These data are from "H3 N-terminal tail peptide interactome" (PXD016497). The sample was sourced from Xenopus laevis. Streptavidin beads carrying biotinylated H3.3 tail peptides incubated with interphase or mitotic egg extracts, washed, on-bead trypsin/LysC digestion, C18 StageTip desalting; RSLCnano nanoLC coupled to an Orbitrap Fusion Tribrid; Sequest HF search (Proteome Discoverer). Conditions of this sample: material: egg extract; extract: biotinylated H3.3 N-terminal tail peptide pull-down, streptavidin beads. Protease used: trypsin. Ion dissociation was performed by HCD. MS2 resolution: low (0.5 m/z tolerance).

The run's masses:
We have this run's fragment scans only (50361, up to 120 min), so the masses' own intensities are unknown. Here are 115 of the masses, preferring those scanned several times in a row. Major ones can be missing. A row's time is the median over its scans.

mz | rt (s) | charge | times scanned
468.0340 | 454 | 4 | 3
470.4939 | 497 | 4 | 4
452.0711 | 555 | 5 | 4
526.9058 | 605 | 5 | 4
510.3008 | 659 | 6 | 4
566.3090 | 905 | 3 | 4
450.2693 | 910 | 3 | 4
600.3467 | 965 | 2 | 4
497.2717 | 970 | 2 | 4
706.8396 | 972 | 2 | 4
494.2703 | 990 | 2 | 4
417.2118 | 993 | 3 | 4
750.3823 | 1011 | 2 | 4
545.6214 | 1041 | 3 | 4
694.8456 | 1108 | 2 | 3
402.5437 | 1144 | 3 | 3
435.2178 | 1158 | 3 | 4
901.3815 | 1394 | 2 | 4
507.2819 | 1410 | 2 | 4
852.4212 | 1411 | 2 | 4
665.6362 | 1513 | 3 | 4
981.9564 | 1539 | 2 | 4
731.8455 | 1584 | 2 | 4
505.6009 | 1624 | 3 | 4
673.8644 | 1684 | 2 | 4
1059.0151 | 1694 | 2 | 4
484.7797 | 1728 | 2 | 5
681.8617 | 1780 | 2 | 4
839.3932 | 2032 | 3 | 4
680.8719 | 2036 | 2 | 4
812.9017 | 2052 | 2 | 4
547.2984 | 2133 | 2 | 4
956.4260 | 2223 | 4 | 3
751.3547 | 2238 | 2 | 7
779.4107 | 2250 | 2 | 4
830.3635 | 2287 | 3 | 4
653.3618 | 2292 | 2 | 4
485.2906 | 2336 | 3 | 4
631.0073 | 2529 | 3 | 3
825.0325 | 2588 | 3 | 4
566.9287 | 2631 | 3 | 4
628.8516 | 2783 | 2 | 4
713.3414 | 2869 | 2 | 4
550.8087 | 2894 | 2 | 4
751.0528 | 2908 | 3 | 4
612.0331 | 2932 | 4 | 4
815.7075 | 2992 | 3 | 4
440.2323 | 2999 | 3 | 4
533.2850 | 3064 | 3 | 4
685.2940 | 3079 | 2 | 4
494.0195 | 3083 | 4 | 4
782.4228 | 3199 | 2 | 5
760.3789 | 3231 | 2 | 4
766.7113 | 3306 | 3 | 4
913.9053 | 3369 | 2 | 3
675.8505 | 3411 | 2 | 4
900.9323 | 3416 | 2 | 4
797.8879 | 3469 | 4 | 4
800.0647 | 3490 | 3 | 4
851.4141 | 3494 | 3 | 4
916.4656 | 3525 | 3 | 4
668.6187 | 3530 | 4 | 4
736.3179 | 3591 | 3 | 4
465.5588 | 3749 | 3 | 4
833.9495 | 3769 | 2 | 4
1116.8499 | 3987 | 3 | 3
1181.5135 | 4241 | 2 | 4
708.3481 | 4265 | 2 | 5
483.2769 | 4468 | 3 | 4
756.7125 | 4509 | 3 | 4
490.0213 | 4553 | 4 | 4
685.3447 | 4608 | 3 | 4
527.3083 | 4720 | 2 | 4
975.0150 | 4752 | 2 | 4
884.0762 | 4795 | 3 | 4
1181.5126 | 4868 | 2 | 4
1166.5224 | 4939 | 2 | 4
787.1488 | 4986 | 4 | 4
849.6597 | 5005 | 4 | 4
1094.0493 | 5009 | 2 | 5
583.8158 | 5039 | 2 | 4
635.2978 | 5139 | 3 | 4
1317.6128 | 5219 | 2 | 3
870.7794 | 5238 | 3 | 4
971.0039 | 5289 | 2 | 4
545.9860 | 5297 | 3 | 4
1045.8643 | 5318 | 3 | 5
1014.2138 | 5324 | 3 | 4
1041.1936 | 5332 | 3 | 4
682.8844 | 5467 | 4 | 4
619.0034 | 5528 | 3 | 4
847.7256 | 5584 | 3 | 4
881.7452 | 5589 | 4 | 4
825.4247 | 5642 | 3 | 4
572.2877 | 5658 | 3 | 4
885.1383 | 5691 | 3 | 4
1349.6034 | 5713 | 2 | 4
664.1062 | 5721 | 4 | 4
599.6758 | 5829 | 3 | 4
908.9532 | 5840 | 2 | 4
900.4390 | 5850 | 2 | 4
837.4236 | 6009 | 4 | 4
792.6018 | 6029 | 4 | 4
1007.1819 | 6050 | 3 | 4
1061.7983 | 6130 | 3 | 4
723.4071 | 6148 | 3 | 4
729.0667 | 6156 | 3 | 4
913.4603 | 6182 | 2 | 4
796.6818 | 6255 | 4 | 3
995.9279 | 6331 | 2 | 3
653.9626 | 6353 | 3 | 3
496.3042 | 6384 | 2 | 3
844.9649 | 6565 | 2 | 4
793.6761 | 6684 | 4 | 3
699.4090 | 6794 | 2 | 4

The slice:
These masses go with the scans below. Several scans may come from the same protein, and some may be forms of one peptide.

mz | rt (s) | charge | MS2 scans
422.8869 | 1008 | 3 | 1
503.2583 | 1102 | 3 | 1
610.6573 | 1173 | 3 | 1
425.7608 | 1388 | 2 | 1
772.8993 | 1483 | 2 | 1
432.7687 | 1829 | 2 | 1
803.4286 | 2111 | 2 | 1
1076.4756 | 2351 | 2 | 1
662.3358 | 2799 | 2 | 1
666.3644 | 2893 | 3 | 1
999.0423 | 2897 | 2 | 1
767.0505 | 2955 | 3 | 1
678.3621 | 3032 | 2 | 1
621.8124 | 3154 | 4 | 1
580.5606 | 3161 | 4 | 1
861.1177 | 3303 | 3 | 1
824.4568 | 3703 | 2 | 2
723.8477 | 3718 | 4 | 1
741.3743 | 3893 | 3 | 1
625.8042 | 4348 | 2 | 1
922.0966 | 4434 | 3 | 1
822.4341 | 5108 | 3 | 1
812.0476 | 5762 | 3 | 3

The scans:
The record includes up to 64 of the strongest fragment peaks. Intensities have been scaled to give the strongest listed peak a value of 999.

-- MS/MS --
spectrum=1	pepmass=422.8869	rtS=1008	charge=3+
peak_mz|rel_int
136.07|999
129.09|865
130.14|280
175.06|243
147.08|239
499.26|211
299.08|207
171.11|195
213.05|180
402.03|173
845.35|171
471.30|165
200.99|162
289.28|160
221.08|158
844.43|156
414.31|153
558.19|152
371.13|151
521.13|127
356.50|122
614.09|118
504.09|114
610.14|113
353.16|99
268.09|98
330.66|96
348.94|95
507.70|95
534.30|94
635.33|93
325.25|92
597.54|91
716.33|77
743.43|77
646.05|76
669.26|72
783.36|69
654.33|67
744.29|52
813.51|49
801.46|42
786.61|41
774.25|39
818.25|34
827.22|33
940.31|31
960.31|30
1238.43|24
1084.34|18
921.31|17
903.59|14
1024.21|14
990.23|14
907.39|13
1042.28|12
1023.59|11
Suggested sequence: unassigned

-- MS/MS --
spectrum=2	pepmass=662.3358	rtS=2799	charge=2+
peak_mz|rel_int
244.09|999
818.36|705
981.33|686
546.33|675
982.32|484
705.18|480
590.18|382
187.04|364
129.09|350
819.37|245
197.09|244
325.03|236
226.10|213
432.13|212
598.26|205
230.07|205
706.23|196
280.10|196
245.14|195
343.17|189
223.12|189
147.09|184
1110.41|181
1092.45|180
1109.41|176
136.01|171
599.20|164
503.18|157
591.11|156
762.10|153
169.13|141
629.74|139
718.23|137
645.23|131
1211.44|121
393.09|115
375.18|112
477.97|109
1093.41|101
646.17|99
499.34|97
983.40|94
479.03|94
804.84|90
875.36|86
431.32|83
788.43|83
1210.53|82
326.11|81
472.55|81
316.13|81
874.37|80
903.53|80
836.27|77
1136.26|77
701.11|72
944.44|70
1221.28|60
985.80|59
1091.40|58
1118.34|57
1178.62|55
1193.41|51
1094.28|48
Suggested sequence: LTQYLDSAGMPK
Confidence in the match: secure
From: Calcium/calmodulin-dependent protein kinase type II delta chain (camk2d, Q9DG02)
Matched peaks:
ion	m/z
y2	244.09
y8	818.36
y9	981.33
y10-H2O++	546.33
y9 isotope	982.32
y7	705.18
y6	590.18
a2	187.04
y1-H2O	129.09
y8 isotope	819.37
b2-H2O	197.09
b3-H2O	325.03
y2-H2O	226.10
y4	432.13
y7 isotope	706.23
b3	343.17
y1	147.09
y10-NH3	1092.45
y10	1109.41
imm Y	136.01
y5	503.18
y6 isotope	591.11
y3	375.18
y10-NH3 isotope	1093.41
b8-NH3	875.36
y11	1210.53
b8-H2O	874.37
y10-H2O	1091.40
y11-NH3	1193.41

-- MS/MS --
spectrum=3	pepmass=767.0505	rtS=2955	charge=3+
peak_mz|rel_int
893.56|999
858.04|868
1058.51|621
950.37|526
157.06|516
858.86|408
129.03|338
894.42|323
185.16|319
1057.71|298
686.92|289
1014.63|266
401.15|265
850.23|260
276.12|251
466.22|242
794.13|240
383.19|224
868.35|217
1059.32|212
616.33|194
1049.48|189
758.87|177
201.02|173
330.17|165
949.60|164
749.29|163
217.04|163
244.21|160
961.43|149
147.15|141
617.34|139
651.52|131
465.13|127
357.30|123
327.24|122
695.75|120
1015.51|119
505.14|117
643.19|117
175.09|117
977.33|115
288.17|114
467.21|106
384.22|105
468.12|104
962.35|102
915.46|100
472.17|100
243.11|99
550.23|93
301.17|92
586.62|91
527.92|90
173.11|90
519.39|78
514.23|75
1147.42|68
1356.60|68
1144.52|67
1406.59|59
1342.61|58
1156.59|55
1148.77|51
Suggested sequence: AISELAGATLPYEDHDGVRER
Confidence in the match: secure
From: NADH-ubiquinone oxidoreductase 75 kDa subunit, mitochondrial (ndufs1.L, A0A8J0TIW2)
Matched peaks:
ion	m/z
y16++	893.56
y15++	858.04
y17++	950.37
a2 or y1-H2O	157.06
b2	185.16
y11++	686.92
y18++	1014.63
b4	401.15
y13++	794.13
b4-H2O	383.19
y7	868.35
y5	616.33
a3	244.21
y1	175.09
b5	514.23

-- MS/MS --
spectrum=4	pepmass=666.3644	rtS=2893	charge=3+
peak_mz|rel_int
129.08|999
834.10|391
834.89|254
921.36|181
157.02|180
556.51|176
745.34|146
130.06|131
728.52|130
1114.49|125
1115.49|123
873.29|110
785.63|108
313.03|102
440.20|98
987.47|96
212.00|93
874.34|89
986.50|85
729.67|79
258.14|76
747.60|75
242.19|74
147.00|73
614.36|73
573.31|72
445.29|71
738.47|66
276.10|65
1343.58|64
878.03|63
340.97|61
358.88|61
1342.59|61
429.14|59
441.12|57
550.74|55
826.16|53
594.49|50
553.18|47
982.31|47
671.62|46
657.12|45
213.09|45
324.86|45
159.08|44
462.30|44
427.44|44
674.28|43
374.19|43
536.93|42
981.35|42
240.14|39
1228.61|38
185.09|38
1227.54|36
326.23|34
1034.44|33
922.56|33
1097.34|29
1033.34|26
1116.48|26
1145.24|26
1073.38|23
Suggested sequence: GVSSPNLDIQLQATQAARK
Confidence in the match: secure
From: Importin subunit alpha (kpna2.L, Q7ZYI0)
Matched peaks:
ion	m/z
a2 or y1-H2O	129.08
y15++	834.10
y17++	921.36
b2	157.02
y15+++	556.51
y7	745.34
y13++	728.52
y10	1114.49
y8	873.29
y14++	785.63
b4-H2O	313.03
y9	986.50
y1	147.00
y5	573.31
y4	445.29
y12 isotope	1343.58
y12	1342.59
y6	674.28
y3	374.19
y11	1227.54

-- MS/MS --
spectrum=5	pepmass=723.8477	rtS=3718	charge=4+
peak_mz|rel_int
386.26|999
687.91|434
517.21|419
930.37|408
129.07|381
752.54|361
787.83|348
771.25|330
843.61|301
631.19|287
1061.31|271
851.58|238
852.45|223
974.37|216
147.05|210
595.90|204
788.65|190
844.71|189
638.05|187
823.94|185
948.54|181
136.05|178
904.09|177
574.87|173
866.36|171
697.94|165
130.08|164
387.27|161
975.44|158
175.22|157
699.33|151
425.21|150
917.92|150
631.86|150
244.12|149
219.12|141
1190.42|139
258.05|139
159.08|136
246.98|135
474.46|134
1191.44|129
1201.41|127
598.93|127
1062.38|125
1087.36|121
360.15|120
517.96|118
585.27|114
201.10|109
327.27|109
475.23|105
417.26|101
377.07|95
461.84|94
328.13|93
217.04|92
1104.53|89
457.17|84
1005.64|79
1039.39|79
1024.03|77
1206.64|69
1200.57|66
Suggested sequence: KVVEETEDMEQAELIDFDPSQQRR
Confidence in the match: secure
From: DnaJ homolog subfamily A member 1 (dnaja1.L, Q8AVG6)
Matched peaks:
ion	m/z
y6++	386.26
y11++	687.91
y8++	517.21
b8 or b16++	930.37
y12++	752.54
y13++	787.83
y6	771.25
y10++	631.19
b9 or b18++	1061.31
b10++	595.90
y9++	574.87
y1	175.22
b10	1190.42
b10 isotope	1191.44
b5	585.27
b3	327.27
y17++	1039.39

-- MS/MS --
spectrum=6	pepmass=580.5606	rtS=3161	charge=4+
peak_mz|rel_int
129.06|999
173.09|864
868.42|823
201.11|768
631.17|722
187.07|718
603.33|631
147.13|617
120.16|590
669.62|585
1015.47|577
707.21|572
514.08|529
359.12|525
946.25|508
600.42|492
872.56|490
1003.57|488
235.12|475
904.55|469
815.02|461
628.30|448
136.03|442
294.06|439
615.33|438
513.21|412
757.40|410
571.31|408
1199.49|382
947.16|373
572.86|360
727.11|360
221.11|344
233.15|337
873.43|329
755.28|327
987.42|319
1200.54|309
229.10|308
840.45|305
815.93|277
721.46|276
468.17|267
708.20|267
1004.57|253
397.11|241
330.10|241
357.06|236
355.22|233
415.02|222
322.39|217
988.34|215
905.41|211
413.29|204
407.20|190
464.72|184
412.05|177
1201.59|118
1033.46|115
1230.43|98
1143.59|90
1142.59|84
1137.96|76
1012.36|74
Suggested sequence: VTLDFDSTLKGPETTVQKPSR
Confidence in the match: secure
From: LOW QUALITY PROTEIN: E3 SUMO-protein ligase RanBP2 (ranbp2.S, A0A8J0UNV9)
Matched peaks:
ion	m/z
a2	173.09
b2	201.11
y17+++	631.17
imm F	120.16
y18+++	669.62
y19+++	707.21
y3	359.12
y17++	946.25
y11++	600.42
y16++	872.56
y18++	1003.57
y15++	815.02
y5	615.33
y11	1199.49
y11 isotope	1200.54
y10	1142.59

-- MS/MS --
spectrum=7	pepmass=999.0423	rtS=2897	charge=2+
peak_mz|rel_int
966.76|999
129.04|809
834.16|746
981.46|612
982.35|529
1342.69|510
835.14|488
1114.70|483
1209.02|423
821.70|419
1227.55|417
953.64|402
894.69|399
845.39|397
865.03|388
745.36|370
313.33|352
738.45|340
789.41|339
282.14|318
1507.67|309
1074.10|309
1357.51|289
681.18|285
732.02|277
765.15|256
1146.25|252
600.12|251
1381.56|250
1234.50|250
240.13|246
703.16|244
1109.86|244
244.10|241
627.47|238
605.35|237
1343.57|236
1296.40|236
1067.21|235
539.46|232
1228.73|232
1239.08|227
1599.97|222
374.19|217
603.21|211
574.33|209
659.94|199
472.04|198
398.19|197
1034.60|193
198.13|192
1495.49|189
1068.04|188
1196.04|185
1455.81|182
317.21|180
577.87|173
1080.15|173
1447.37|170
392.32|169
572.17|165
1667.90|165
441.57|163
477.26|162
The same neutral mass as scan 4, in a different charge state and at about the same time. The peaks in common include scan 4's y3, y7, y10, y11, y12 and y15++.
Suggested sequence: GVSSPNLDIQLQATQAARK
Confidence in the match: probable
From: Importin subunit alpha (kpna2.L, Q7ZYI0)
Matched peaks:
ion	m/z
a2	129.04
y15++	834.16
y12	1342.69
y10	1114.70
y11	1227.55
y7	745.36
b12-H2O	1234.50
b3	244.10
y11-H2O++	605.35
y12 isotope	1343.57
y11 isotope	1228.73
y3	374.19
y13	1455.81

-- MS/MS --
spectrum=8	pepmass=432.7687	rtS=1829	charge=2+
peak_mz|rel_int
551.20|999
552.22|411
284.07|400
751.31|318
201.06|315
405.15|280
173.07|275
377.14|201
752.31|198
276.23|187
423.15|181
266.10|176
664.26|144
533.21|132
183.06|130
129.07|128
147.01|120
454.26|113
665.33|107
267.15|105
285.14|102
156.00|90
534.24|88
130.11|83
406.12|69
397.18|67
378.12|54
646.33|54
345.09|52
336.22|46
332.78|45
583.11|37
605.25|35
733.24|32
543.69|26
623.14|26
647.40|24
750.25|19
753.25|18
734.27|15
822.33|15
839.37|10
Suggested sequence: ISLPGLHK
Confidence in the match: secure
From: a variant or close relative of Large ribosomal subunit protein uL13 (rpl13a.L, Q7ZY48)
Matched peaks:
ion	m/z
y5	551.20
y5 isotope	552.22
y2	284.07
y7	751.31
b2	201.06
a2	173.07
y7 isotope	752.31
y5++	276.23
y2-H2O	266.10
y6	664.26
y5-H2O	533.21
b2-H2O	183.06
y1-H2O	129.07
y1	147.01
y4	454.26
y3	397.18
y6-H2O	646.33
y6++	332.78
y7-H2O	733.24
y6-H2O isotope	647.40

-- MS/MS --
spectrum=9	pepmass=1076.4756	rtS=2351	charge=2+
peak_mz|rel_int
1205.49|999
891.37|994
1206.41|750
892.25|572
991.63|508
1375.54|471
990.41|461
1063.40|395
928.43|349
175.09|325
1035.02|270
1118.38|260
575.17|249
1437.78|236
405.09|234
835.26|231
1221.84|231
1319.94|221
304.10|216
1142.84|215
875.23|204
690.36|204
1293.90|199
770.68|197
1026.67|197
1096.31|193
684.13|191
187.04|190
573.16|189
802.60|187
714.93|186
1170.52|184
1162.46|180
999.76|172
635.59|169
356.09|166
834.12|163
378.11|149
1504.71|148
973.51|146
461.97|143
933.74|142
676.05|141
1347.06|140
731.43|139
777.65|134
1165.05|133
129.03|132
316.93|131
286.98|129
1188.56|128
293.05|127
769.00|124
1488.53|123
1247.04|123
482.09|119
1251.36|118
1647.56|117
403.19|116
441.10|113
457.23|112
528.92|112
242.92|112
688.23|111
Suggested sequence: MQDSGEEGLSQVGSNETVER
Confidence in the match: secure
From: Eyes absent homolog (XELAEV_18012051mg, A0A974DNB4)
Matched peaks:
ion	m/z
y11	1205.49
y8	891.37
y11 isotope	1206.41
y8 isotope	892.25
y13	1375.54
y9	990.41
y1	175.09
y10	1118.38
y2	304.10
b11	1162.46
b8	834.12
y14	1504.71
b4	461.97
y2-NH3	286.98
y3	403.19
b2-NH3	242.92
y13++	688.23

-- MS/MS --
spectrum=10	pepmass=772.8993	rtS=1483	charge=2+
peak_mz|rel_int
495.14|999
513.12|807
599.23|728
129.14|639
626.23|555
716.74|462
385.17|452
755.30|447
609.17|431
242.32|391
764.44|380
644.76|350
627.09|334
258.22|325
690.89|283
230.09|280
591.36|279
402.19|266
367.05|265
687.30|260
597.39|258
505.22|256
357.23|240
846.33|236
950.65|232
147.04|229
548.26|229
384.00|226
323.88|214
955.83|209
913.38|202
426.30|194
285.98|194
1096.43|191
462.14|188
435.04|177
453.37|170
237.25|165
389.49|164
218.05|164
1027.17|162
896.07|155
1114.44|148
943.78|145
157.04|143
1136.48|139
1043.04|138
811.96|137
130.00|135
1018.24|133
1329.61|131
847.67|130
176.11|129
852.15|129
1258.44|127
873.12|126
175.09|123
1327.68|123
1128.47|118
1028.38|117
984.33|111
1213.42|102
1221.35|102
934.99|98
Suggested sequence: RTPEDIDTVSVNAK
Confidence in the match: favoured
From: Calmodulin-regulated spectrin-associated protein 1-like isoform X1 (LOC108698179, A0A8J1LHX2), if the peptide is right
Matched peaks:
ion	m/z
b5	599.23
a1	129.14
y12++	644.76
b2	258.22
a2	230.09
y1	147.04
b10-H2O	1096.43
y2	218.05
b10	1114.44
b12	1327.68
b11	1213.42

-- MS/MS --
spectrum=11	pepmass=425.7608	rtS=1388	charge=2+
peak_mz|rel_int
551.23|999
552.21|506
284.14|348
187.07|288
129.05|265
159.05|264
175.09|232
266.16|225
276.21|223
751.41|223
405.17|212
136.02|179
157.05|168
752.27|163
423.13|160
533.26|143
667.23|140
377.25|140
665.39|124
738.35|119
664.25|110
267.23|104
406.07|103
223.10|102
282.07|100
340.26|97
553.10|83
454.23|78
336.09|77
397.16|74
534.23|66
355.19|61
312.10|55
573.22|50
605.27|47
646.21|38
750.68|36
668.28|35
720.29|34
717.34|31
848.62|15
Suggested sequence: VSLPGLHK
Confidence in the match: secure
From: Large ribosomal subunit protein uL13 (rpl13a.L, Q7ZY48)
Matched peaks:
ion	m/z
y5	551.23
y2	284.14
b2	187.07
y1-H2O	129.05
a2	159.05
y2-H2O	266.16
y5++	276.21
y7	751.41
y5-H2O	533.26
y6	664.25
b3-H2O	282.07

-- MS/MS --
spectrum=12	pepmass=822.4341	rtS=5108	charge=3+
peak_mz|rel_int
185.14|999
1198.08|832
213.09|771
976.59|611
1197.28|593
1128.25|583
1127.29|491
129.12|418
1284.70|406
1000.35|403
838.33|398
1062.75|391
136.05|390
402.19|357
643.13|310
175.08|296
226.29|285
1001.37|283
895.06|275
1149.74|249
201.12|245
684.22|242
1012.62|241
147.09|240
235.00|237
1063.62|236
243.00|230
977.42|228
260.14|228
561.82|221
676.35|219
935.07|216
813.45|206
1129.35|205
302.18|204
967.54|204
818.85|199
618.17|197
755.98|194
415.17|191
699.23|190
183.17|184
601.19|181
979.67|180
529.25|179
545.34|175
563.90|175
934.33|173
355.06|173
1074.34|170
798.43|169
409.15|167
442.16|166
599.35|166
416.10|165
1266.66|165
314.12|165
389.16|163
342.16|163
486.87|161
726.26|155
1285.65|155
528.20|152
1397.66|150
Suggested sequence: VLETAYYDILGVKPNSTPDELK
Confidence in the match: secure
From: DnaJ homolog subfamily A member 1 (dnaja1.L, Q8AVG6)
Matched peaks:
ion	m/z
a2	185.14
b2	213.09
y17++	976.59
y10	1128.25
y20++	1127.29
y1-H2O	129.12
y12	1284.70
y9	1000.35
y19++	1062.75
imm Y	136.05
y12++	643.13
y9 isotope	1001.37
y16++	895.06
y6-H2O	684.22
y1	147.09
y2	260.14
y15++	813.45
y10 isotope	1129.35
y17-H2O++	967.54
y14++	755.98
a4	415.17
y13++	699.23
y5	601.19
a3	314.12
y3	389.16
b3	342.16
y12 isotope	1285.65
y13	1397.66

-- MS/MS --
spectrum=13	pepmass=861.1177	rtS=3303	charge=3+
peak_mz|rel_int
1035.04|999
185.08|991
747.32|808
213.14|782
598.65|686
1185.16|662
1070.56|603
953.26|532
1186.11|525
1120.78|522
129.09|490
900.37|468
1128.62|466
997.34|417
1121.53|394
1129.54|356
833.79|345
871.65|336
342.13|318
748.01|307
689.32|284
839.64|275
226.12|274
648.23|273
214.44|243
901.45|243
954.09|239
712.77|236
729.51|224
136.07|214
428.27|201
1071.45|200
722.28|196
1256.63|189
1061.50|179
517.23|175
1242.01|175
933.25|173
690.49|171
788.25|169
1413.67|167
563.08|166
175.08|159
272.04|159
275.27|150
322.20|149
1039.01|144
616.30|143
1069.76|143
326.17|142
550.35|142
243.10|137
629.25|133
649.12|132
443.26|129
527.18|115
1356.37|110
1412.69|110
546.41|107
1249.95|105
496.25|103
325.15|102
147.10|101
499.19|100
Suggested sequence: VLETAYYDTLGVKPNSTPDELKK
Confidence in the match: secure
From: a variant or close relative of DnaJ homolog subfamily A member 1 (dnaja1.L, Q8AVG6)
Matched peaks:
ion	m/z
a2	185.08
b2	213.14
y21++	1185.16
y17++	953.26
y20++	1120.78
y1-H2O	129.09
y10	1128.62
y10 isotope	1129.54
y16++	871.65
b3	342.13
y6	729.51
imm Y	136.07
y11	1256.63
y4	517.23
y22++	1242.01
y2	275.27
y11++	629.25
b4	443.26
y13	1412.69
b5-H2O	496.25
y1	147.10

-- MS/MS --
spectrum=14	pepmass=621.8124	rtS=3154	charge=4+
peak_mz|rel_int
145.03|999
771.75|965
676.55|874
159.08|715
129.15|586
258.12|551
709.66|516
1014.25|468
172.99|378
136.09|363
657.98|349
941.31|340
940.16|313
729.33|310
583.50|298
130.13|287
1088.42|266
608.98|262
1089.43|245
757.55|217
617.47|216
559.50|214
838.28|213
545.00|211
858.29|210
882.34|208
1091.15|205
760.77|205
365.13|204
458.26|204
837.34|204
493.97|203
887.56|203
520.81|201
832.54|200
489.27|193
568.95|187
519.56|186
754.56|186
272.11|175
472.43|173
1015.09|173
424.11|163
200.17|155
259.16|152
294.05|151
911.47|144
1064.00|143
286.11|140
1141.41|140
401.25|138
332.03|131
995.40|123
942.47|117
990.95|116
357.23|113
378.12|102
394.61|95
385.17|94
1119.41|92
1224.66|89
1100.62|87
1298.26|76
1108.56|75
Suggested sequence: TAWVFDEKYKKPGYGAYDAFK
Confidence in the match: secure
From: Eukaryotic translation initiation factor 2 subunit 1 (eif2s1, Q7ZTK4)
Matched peaks:
ion	m/z
a2	145.03
y17+++	676.55
imm W	159.08
y1-H2O	129.15
y18+++	709.66
y17++	1014.25
b2	172.99
imm Y	136.09
y16++	940.16
y10	1088.42
y11++	608.98
prec-H2O++++	617.47
y10++	545.00
y3	365.13
b4	458.26
b8++	489.27
y13++	754.56
y2	294.05
y18++	1064.00

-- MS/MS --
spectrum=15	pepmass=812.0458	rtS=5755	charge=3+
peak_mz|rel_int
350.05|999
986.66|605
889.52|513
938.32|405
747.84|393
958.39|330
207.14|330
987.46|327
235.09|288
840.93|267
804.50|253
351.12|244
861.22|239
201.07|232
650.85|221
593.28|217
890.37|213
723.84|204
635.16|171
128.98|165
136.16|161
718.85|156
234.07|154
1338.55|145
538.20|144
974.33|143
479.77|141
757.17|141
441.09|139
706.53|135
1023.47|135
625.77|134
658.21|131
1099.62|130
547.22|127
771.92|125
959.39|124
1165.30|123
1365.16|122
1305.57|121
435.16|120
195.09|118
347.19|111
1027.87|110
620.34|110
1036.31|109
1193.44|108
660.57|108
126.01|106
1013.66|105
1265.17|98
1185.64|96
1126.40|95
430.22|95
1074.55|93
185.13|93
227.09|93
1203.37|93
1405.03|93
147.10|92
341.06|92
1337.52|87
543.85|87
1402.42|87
Suggested sequence: SFDIPPPPMDPDHDYYSIISK
Confidence in the match: secure
From: a variant or close relative of Phosphoglycerate mutase (pgam1.S, Q6AZP8)
Matched peaks:
ion	m/z
b3	350.05
y17++	986.66
y15++	889.52
y16++	938.32
a2	207.14
b2	235.09
y14++	840.93
b3 isotope	351.12
b13++	723.84
y1-H2O	128.98
imm Y	136.16
y2	234.07
y16+++	625.77
y17+++	658.21
y5	547.22
a4	435.16
y3	347.19
y1	147.10
y11	1337.52

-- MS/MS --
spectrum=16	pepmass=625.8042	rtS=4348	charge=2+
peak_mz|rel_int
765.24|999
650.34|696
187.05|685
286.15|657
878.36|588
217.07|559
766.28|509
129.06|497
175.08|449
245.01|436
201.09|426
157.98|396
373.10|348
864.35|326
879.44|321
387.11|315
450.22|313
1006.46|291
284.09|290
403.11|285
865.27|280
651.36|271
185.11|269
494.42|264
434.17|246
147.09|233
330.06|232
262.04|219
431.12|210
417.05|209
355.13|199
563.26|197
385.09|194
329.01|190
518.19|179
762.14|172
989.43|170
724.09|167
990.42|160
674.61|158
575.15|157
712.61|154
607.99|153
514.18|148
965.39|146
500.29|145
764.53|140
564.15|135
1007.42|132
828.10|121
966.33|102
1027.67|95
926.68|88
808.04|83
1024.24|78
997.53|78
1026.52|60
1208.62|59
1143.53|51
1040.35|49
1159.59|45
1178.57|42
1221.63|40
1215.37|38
Suggested sequence: DEQLDSLFQR
Confidence in the match: secure
From: Eukaryotic translation initiation factor 2 subunit 1 (eif2s1, Q7ZTK4)
Matched peaks:
ion	m/z
y6	765.24
y5	650.34
y2-NH3	286.15
y7	878.36
a2	217.07
y6 isotope	766.28
y1	175.08
b2	245.01
b3	373.10
y7 isotope	879.44
y3	450.22
y8	1006.46
y5 isotope	651.36
b3-H2O	355.13
y4	563.26
y8-NH3	989.43
y8 isotope	1007.42

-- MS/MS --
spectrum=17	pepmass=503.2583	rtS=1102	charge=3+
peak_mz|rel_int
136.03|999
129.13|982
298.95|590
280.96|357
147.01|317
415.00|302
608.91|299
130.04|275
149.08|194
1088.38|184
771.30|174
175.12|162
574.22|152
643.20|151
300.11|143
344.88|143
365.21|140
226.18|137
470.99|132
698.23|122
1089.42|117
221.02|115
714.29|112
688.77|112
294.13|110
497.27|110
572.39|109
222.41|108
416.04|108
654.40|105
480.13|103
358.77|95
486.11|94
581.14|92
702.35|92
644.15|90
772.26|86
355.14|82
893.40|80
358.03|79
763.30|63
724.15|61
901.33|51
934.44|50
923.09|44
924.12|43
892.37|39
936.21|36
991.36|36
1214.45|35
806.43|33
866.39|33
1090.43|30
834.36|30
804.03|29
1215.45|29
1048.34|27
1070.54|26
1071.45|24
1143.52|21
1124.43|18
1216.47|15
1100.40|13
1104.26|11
Against scan 14, the neutral mass is about 976.47 Da lighter. The peaks in common include that scan's y2, y3, y10 and y11++.
Suggested sequence: YKKPGYGAYDAFK
Confidence in the match: secure
From: Eukaryotic translation initiation factor 2 subunit 1 (eif2s1, Q7ZTK4)
Matched peaks:
ion	m/z
imm Y	136.03
y1-H2O	129.13
y1	147.01
y11++	608.91
y10	1088.38
y7	771.30
b5	574.22
y5	643.20
y3	365.21
y10 isotope	1089.42
y6	714.29
y2	294.13
prec-H2O+++	497.27
b10++	572.39
y4	480.13
y7 isotope	772.26
y8	934.44
y9	991.36
b11	1214.45
b11 isotope	1215.45
b10	1143.52

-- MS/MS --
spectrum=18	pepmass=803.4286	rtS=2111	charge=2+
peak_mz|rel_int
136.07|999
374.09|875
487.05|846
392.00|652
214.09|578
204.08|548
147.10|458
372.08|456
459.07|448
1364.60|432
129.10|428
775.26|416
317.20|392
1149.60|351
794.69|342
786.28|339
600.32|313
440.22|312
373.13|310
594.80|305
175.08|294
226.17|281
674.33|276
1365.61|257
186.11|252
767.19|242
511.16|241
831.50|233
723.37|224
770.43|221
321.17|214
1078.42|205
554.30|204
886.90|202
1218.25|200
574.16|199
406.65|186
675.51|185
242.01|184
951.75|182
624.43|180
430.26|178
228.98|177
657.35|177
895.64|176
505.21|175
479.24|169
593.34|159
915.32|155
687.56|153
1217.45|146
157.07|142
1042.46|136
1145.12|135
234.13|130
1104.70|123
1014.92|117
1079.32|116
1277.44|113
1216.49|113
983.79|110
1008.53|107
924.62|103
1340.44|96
Suggested sequence: QISQAYEVLSDPKK
Confidence in the match: secure
From: a variant or close relative of DnaJ homolog subfamily A member 1 (dnaja1.L, Q8AVG6)
Matched peaks:
ion	m/z
imm Y	136.07
y4	487.05
a2	214.09
y1	147.10
y3	372.08
y12	1364.60
y1-H2O	129.10
y10	1149.60
prec-H2O++	794.69
y7	786.28
b4-NH3	440.22
b6-NH3	674.33
y12 isotope	1365.61
b5-NH3	511.16
y9	1078.42
y5	574.16
b2	242.01
y8	915.32
b11-NH3	1217.45
y9 isotope	1079.32
y11	1277.44
b11-H2O	1216.49

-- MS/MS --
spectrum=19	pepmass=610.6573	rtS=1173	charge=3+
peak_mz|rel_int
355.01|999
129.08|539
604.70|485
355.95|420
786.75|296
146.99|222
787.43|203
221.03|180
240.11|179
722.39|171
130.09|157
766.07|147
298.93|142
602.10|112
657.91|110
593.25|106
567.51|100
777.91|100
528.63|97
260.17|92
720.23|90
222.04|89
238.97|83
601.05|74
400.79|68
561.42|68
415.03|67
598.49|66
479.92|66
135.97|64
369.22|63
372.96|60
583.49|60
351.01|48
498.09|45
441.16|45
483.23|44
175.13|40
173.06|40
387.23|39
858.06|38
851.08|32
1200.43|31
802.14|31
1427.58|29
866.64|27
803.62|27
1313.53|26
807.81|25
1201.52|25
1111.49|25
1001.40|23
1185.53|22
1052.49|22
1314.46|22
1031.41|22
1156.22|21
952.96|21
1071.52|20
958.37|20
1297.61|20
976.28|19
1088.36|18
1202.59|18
Suggested sequence: EKEEEEARQQSLLIK
Confidence in the match: secure
From: DnaJ homolog subfamily C member 2 (dnajc2.S, A0A974HRH8)
Matched peaks:
ion	m/z
y1-H2O	129.08
prec-H2O+++	604.70
y13++	786.75
y1	146.99
b2-H2O	240.11
y12++	722.39
y11++	657.91
y10++	593.25
y9++	528.63
y2	260.17
b12-H2O++	720.23
b3-H2O	369.22
b3	387.23
y14++	851.08
b9-H2O	1111.49
b8	1001.40
y10	1185.53

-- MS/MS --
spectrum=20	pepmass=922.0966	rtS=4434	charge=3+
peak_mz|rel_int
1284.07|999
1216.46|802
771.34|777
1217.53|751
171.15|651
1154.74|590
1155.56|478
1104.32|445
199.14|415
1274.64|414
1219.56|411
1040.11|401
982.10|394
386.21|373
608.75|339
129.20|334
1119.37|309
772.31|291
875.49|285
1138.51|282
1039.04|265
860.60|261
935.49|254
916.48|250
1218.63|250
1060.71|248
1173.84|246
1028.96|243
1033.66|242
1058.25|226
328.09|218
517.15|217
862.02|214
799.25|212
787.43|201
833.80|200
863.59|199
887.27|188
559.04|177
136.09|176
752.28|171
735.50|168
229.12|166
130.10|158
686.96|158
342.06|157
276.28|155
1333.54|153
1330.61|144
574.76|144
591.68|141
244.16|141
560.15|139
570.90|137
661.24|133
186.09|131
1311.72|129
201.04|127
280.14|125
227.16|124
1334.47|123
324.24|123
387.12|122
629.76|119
Compared with scan 5, this peptide measures about 128.09 Da lighter. Recurring here: scan 5's y6, y6++ and y9++. Shifted by that mass: scan 5's b3 to 199.14 (b2 here).
Suggested sequence: VVEETEDMEQAELIDFDPSQQRR
Confidence in the match: secure
From: DnaJ homolog subfamily A member 1 (dnaja1.L, Q8AVG6)
Matched peaks:
ion	m/z
y6	771.34
a2	171.15
y19++	1154.74
y18++	1104.32
b2	199.14
y16++	982.10
y6++	386.21
y6 isotope	772.31
y8	1033.66
b3	328.09
b13++ or y12++	752.28
b12-H2O++	686.96
y22++	1333.54
y9++	574.76

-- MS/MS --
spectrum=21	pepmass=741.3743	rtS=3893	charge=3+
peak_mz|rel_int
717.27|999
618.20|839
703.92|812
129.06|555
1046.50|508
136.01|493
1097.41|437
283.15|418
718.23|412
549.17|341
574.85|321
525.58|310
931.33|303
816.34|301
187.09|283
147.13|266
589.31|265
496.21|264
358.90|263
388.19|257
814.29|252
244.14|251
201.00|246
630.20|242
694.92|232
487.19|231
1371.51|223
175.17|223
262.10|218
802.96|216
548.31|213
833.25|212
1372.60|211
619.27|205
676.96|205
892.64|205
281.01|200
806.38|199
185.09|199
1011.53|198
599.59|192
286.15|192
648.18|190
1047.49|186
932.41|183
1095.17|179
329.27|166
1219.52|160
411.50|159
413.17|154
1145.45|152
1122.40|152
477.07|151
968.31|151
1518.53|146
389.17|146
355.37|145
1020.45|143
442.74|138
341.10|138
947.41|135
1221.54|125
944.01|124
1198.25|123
Suggested sequence: FYQHKFPEVDDVVMVNVR
Confidence in the match: secure
From: Eukaryotic translation initiation factor 2 subunit 1 (eif2s1, Q7ZTK4)
Matched peaks:
ion	m/z
y6	717.27
y5	618.20
b11++	703.92
y9	1046.50
imm Y	136.01
a2	283.15
y6 isotope	718.23
y8	931.33
y7	816.34
y3	388.19
y4++	244.14
b11-H2O++	694.92
y4	487.19
y12	1371.51
y1	175.17
b13++	802.96
b6-H2O	833.25
y12 isotope	1372.60
y5 isotope	619.27
y15++	892.64
y9 isotope	1047.49
y8 isotope	932.41
y10	1145.45
y13	1518.53
y16-H2O++	947.41

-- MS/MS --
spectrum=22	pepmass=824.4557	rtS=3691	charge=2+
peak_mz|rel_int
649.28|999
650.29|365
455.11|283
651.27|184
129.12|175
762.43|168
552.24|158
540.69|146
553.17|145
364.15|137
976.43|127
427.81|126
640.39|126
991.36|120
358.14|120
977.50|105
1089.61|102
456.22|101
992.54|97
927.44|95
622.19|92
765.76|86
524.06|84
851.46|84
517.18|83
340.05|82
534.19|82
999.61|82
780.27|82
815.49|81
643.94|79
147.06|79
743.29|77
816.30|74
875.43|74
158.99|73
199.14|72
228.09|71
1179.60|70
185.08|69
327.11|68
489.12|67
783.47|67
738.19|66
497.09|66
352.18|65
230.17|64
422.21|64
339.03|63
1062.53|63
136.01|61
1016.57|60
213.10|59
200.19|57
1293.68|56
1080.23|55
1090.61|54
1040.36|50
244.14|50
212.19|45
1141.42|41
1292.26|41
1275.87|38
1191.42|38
Suggested sequence: AGTGTGNITLLPPPPGGK
Confidence in the match: secure
From: Adaptin ear-binding coat-associated protein 1 (necap1.S, A0A8J0TDM4)
Matched peaks:
ion	m/z
y7	649.28
y7 isotope	650.29
y5	455.11
b2 or y1-H2O	129.12
y8	762.43
y6	552.24
y10	976.43
y4	358.14
y11	1089.61
y5 isotope	456.22
y4-H2O	340.05
y6-H2O	534.19
b11	999.61
prec-H2O++	815.49
y1	147.06
y9	875.43
b3	230.17
y11 isotope	1090.61
y3-NH3	244.14
b3-H2O	212.19

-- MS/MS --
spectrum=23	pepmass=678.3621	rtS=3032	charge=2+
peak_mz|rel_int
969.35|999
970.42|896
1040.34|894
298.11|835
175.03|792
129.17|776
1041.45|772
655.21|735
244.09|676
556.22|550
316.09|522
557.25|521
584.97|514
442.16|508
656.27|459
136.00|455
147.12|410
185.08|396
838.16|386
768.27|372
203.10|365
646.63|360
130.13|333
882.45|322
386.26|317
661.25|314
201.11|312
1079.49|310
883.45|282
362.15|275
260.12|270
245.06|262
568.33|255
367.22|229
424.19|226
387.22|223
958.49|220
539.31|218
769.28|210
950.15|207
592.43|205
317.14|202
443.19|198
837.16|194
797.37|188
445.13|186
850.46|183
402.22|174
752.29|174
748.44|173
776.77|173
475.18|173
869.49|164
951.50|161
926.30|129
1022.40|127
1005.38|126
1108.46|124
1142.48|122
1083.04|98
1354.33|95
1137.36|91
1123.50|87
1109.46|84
Suggested sequence: DSLASNIVNPTPK
Confidence in the match: secure
From: Calmodulin-regulated spectrin-associated protein 1-like isoform X1 (LOC108698179, A0A8J1LHX2)
Matched peaks:
ion	m/z
y9	969.35
y10	1040.34
b3-H2O	298.11
a2	175.03
y6	655.21
y2	244.09
y5	556.22
b3	316.09
y4	442.16
y1	147.12
b2-H2O	185.08
y7	768.27
b2	203.10
y8	882.45
y4-H2O	424.19
y5-NH3	539.31
y7 isotope	769.28
y4 isotope	443.19
y9-H2O	951.50
y10-H2O	1022.40

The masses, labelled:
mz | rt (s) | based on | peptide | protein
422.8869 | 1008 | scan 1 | unlabelled | -
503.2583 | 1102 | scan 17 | YKKPGYGAYDAFK | eif2s1
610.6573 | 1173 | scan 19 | EKEEEEARQQSLLIK | dnajc2.S
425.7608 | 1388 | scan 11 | VSLPGLHK | rpl13a.L
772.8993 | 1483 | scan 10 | RTPEDIDTVSVNAK (uncertain) | Calmodulin-regulated spectrin-associated protein 1-like isoform X1 (A0A8J1LHX2), if the peptide is right
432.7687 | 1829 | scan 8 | ISLPGLHK | a variant or close relative of rpl13a.L
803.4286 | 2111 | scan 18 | QISQAYEVLSDPKK | a variant or close relative of dnaja1.L
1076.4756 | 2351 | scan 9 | MQDSGEEGLSQVGSNETVER | Eyes absent homolog (A0A974DNB4)
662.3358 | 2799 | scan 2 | LTQYLDSAGMPK | camk2d
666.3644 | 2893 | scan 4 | GVSSPNLDIQLQATQAARK | kpna2.L
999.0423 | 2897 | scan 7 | GVSSPNLDIQLQATQAARK | kpna2.L
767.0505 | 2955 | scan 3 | AISELAGATLPYEDHDGVRER | ndufs1.L
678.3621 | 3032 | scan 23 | DSLASNIVNPTPK | Calmodulin-regulated spectrin-associated protein 1-like isoform X1 (A0A8J1LHX2)
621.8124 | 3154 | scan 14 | TAWVFDEKYKKPGYGAYDAFK | eif2s1
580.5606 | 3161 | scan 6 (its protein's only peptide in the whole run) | VTLDFDSTLKGPETTVQKPSR | ranbp2.S (rests on one peptide)
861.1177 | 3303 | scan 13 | VLETAYYDTLGVKPNSTPDELKK | a variant or close relative of dnaja1.L
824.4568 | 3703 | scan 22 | AGTGTGNITLLPPPPGGK | necap1.S
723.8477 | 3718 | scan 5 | KVVEETEDMEQAELIDFDPSQQRR | dnaja1.L
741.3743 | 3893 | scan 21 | FYQHKFPEVDDVVMVNVR | eif2s1
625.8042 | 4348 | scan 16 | DEQLDSLFQR | eif2s1
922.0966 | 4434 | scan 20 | VVEETEDMEQAELIDFDPSQQRR | dnaja1.L
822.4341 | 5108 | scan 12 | VLETAYYDILGVKPNSTPDELK | dnaja1.L
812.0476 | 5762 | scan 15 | SFDIPPPPMDPDHDYYSIISK | a variant or close relative of pgam1.S

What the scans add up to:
- Scans 5, 12, 13, 18 and 20: 5 peptides of DnaJ homolog subfamily A member 1 (dnaja1.L, Q8AVG6) or of its close relatives.
- Scans 8 and 11: 2 peptides of Large ribosomal subunit protein uL13 (rpl13a.L, Q7ZY48) or of its close relatives.
- Scans 14, 16, 17 and 21: 4 peptides of Eukaryotic translation initiation factor 2 subunit 1 (eif2s1, Q7ZTK4). These scans cover residues 8-25 and 124-154 of its 315 residues.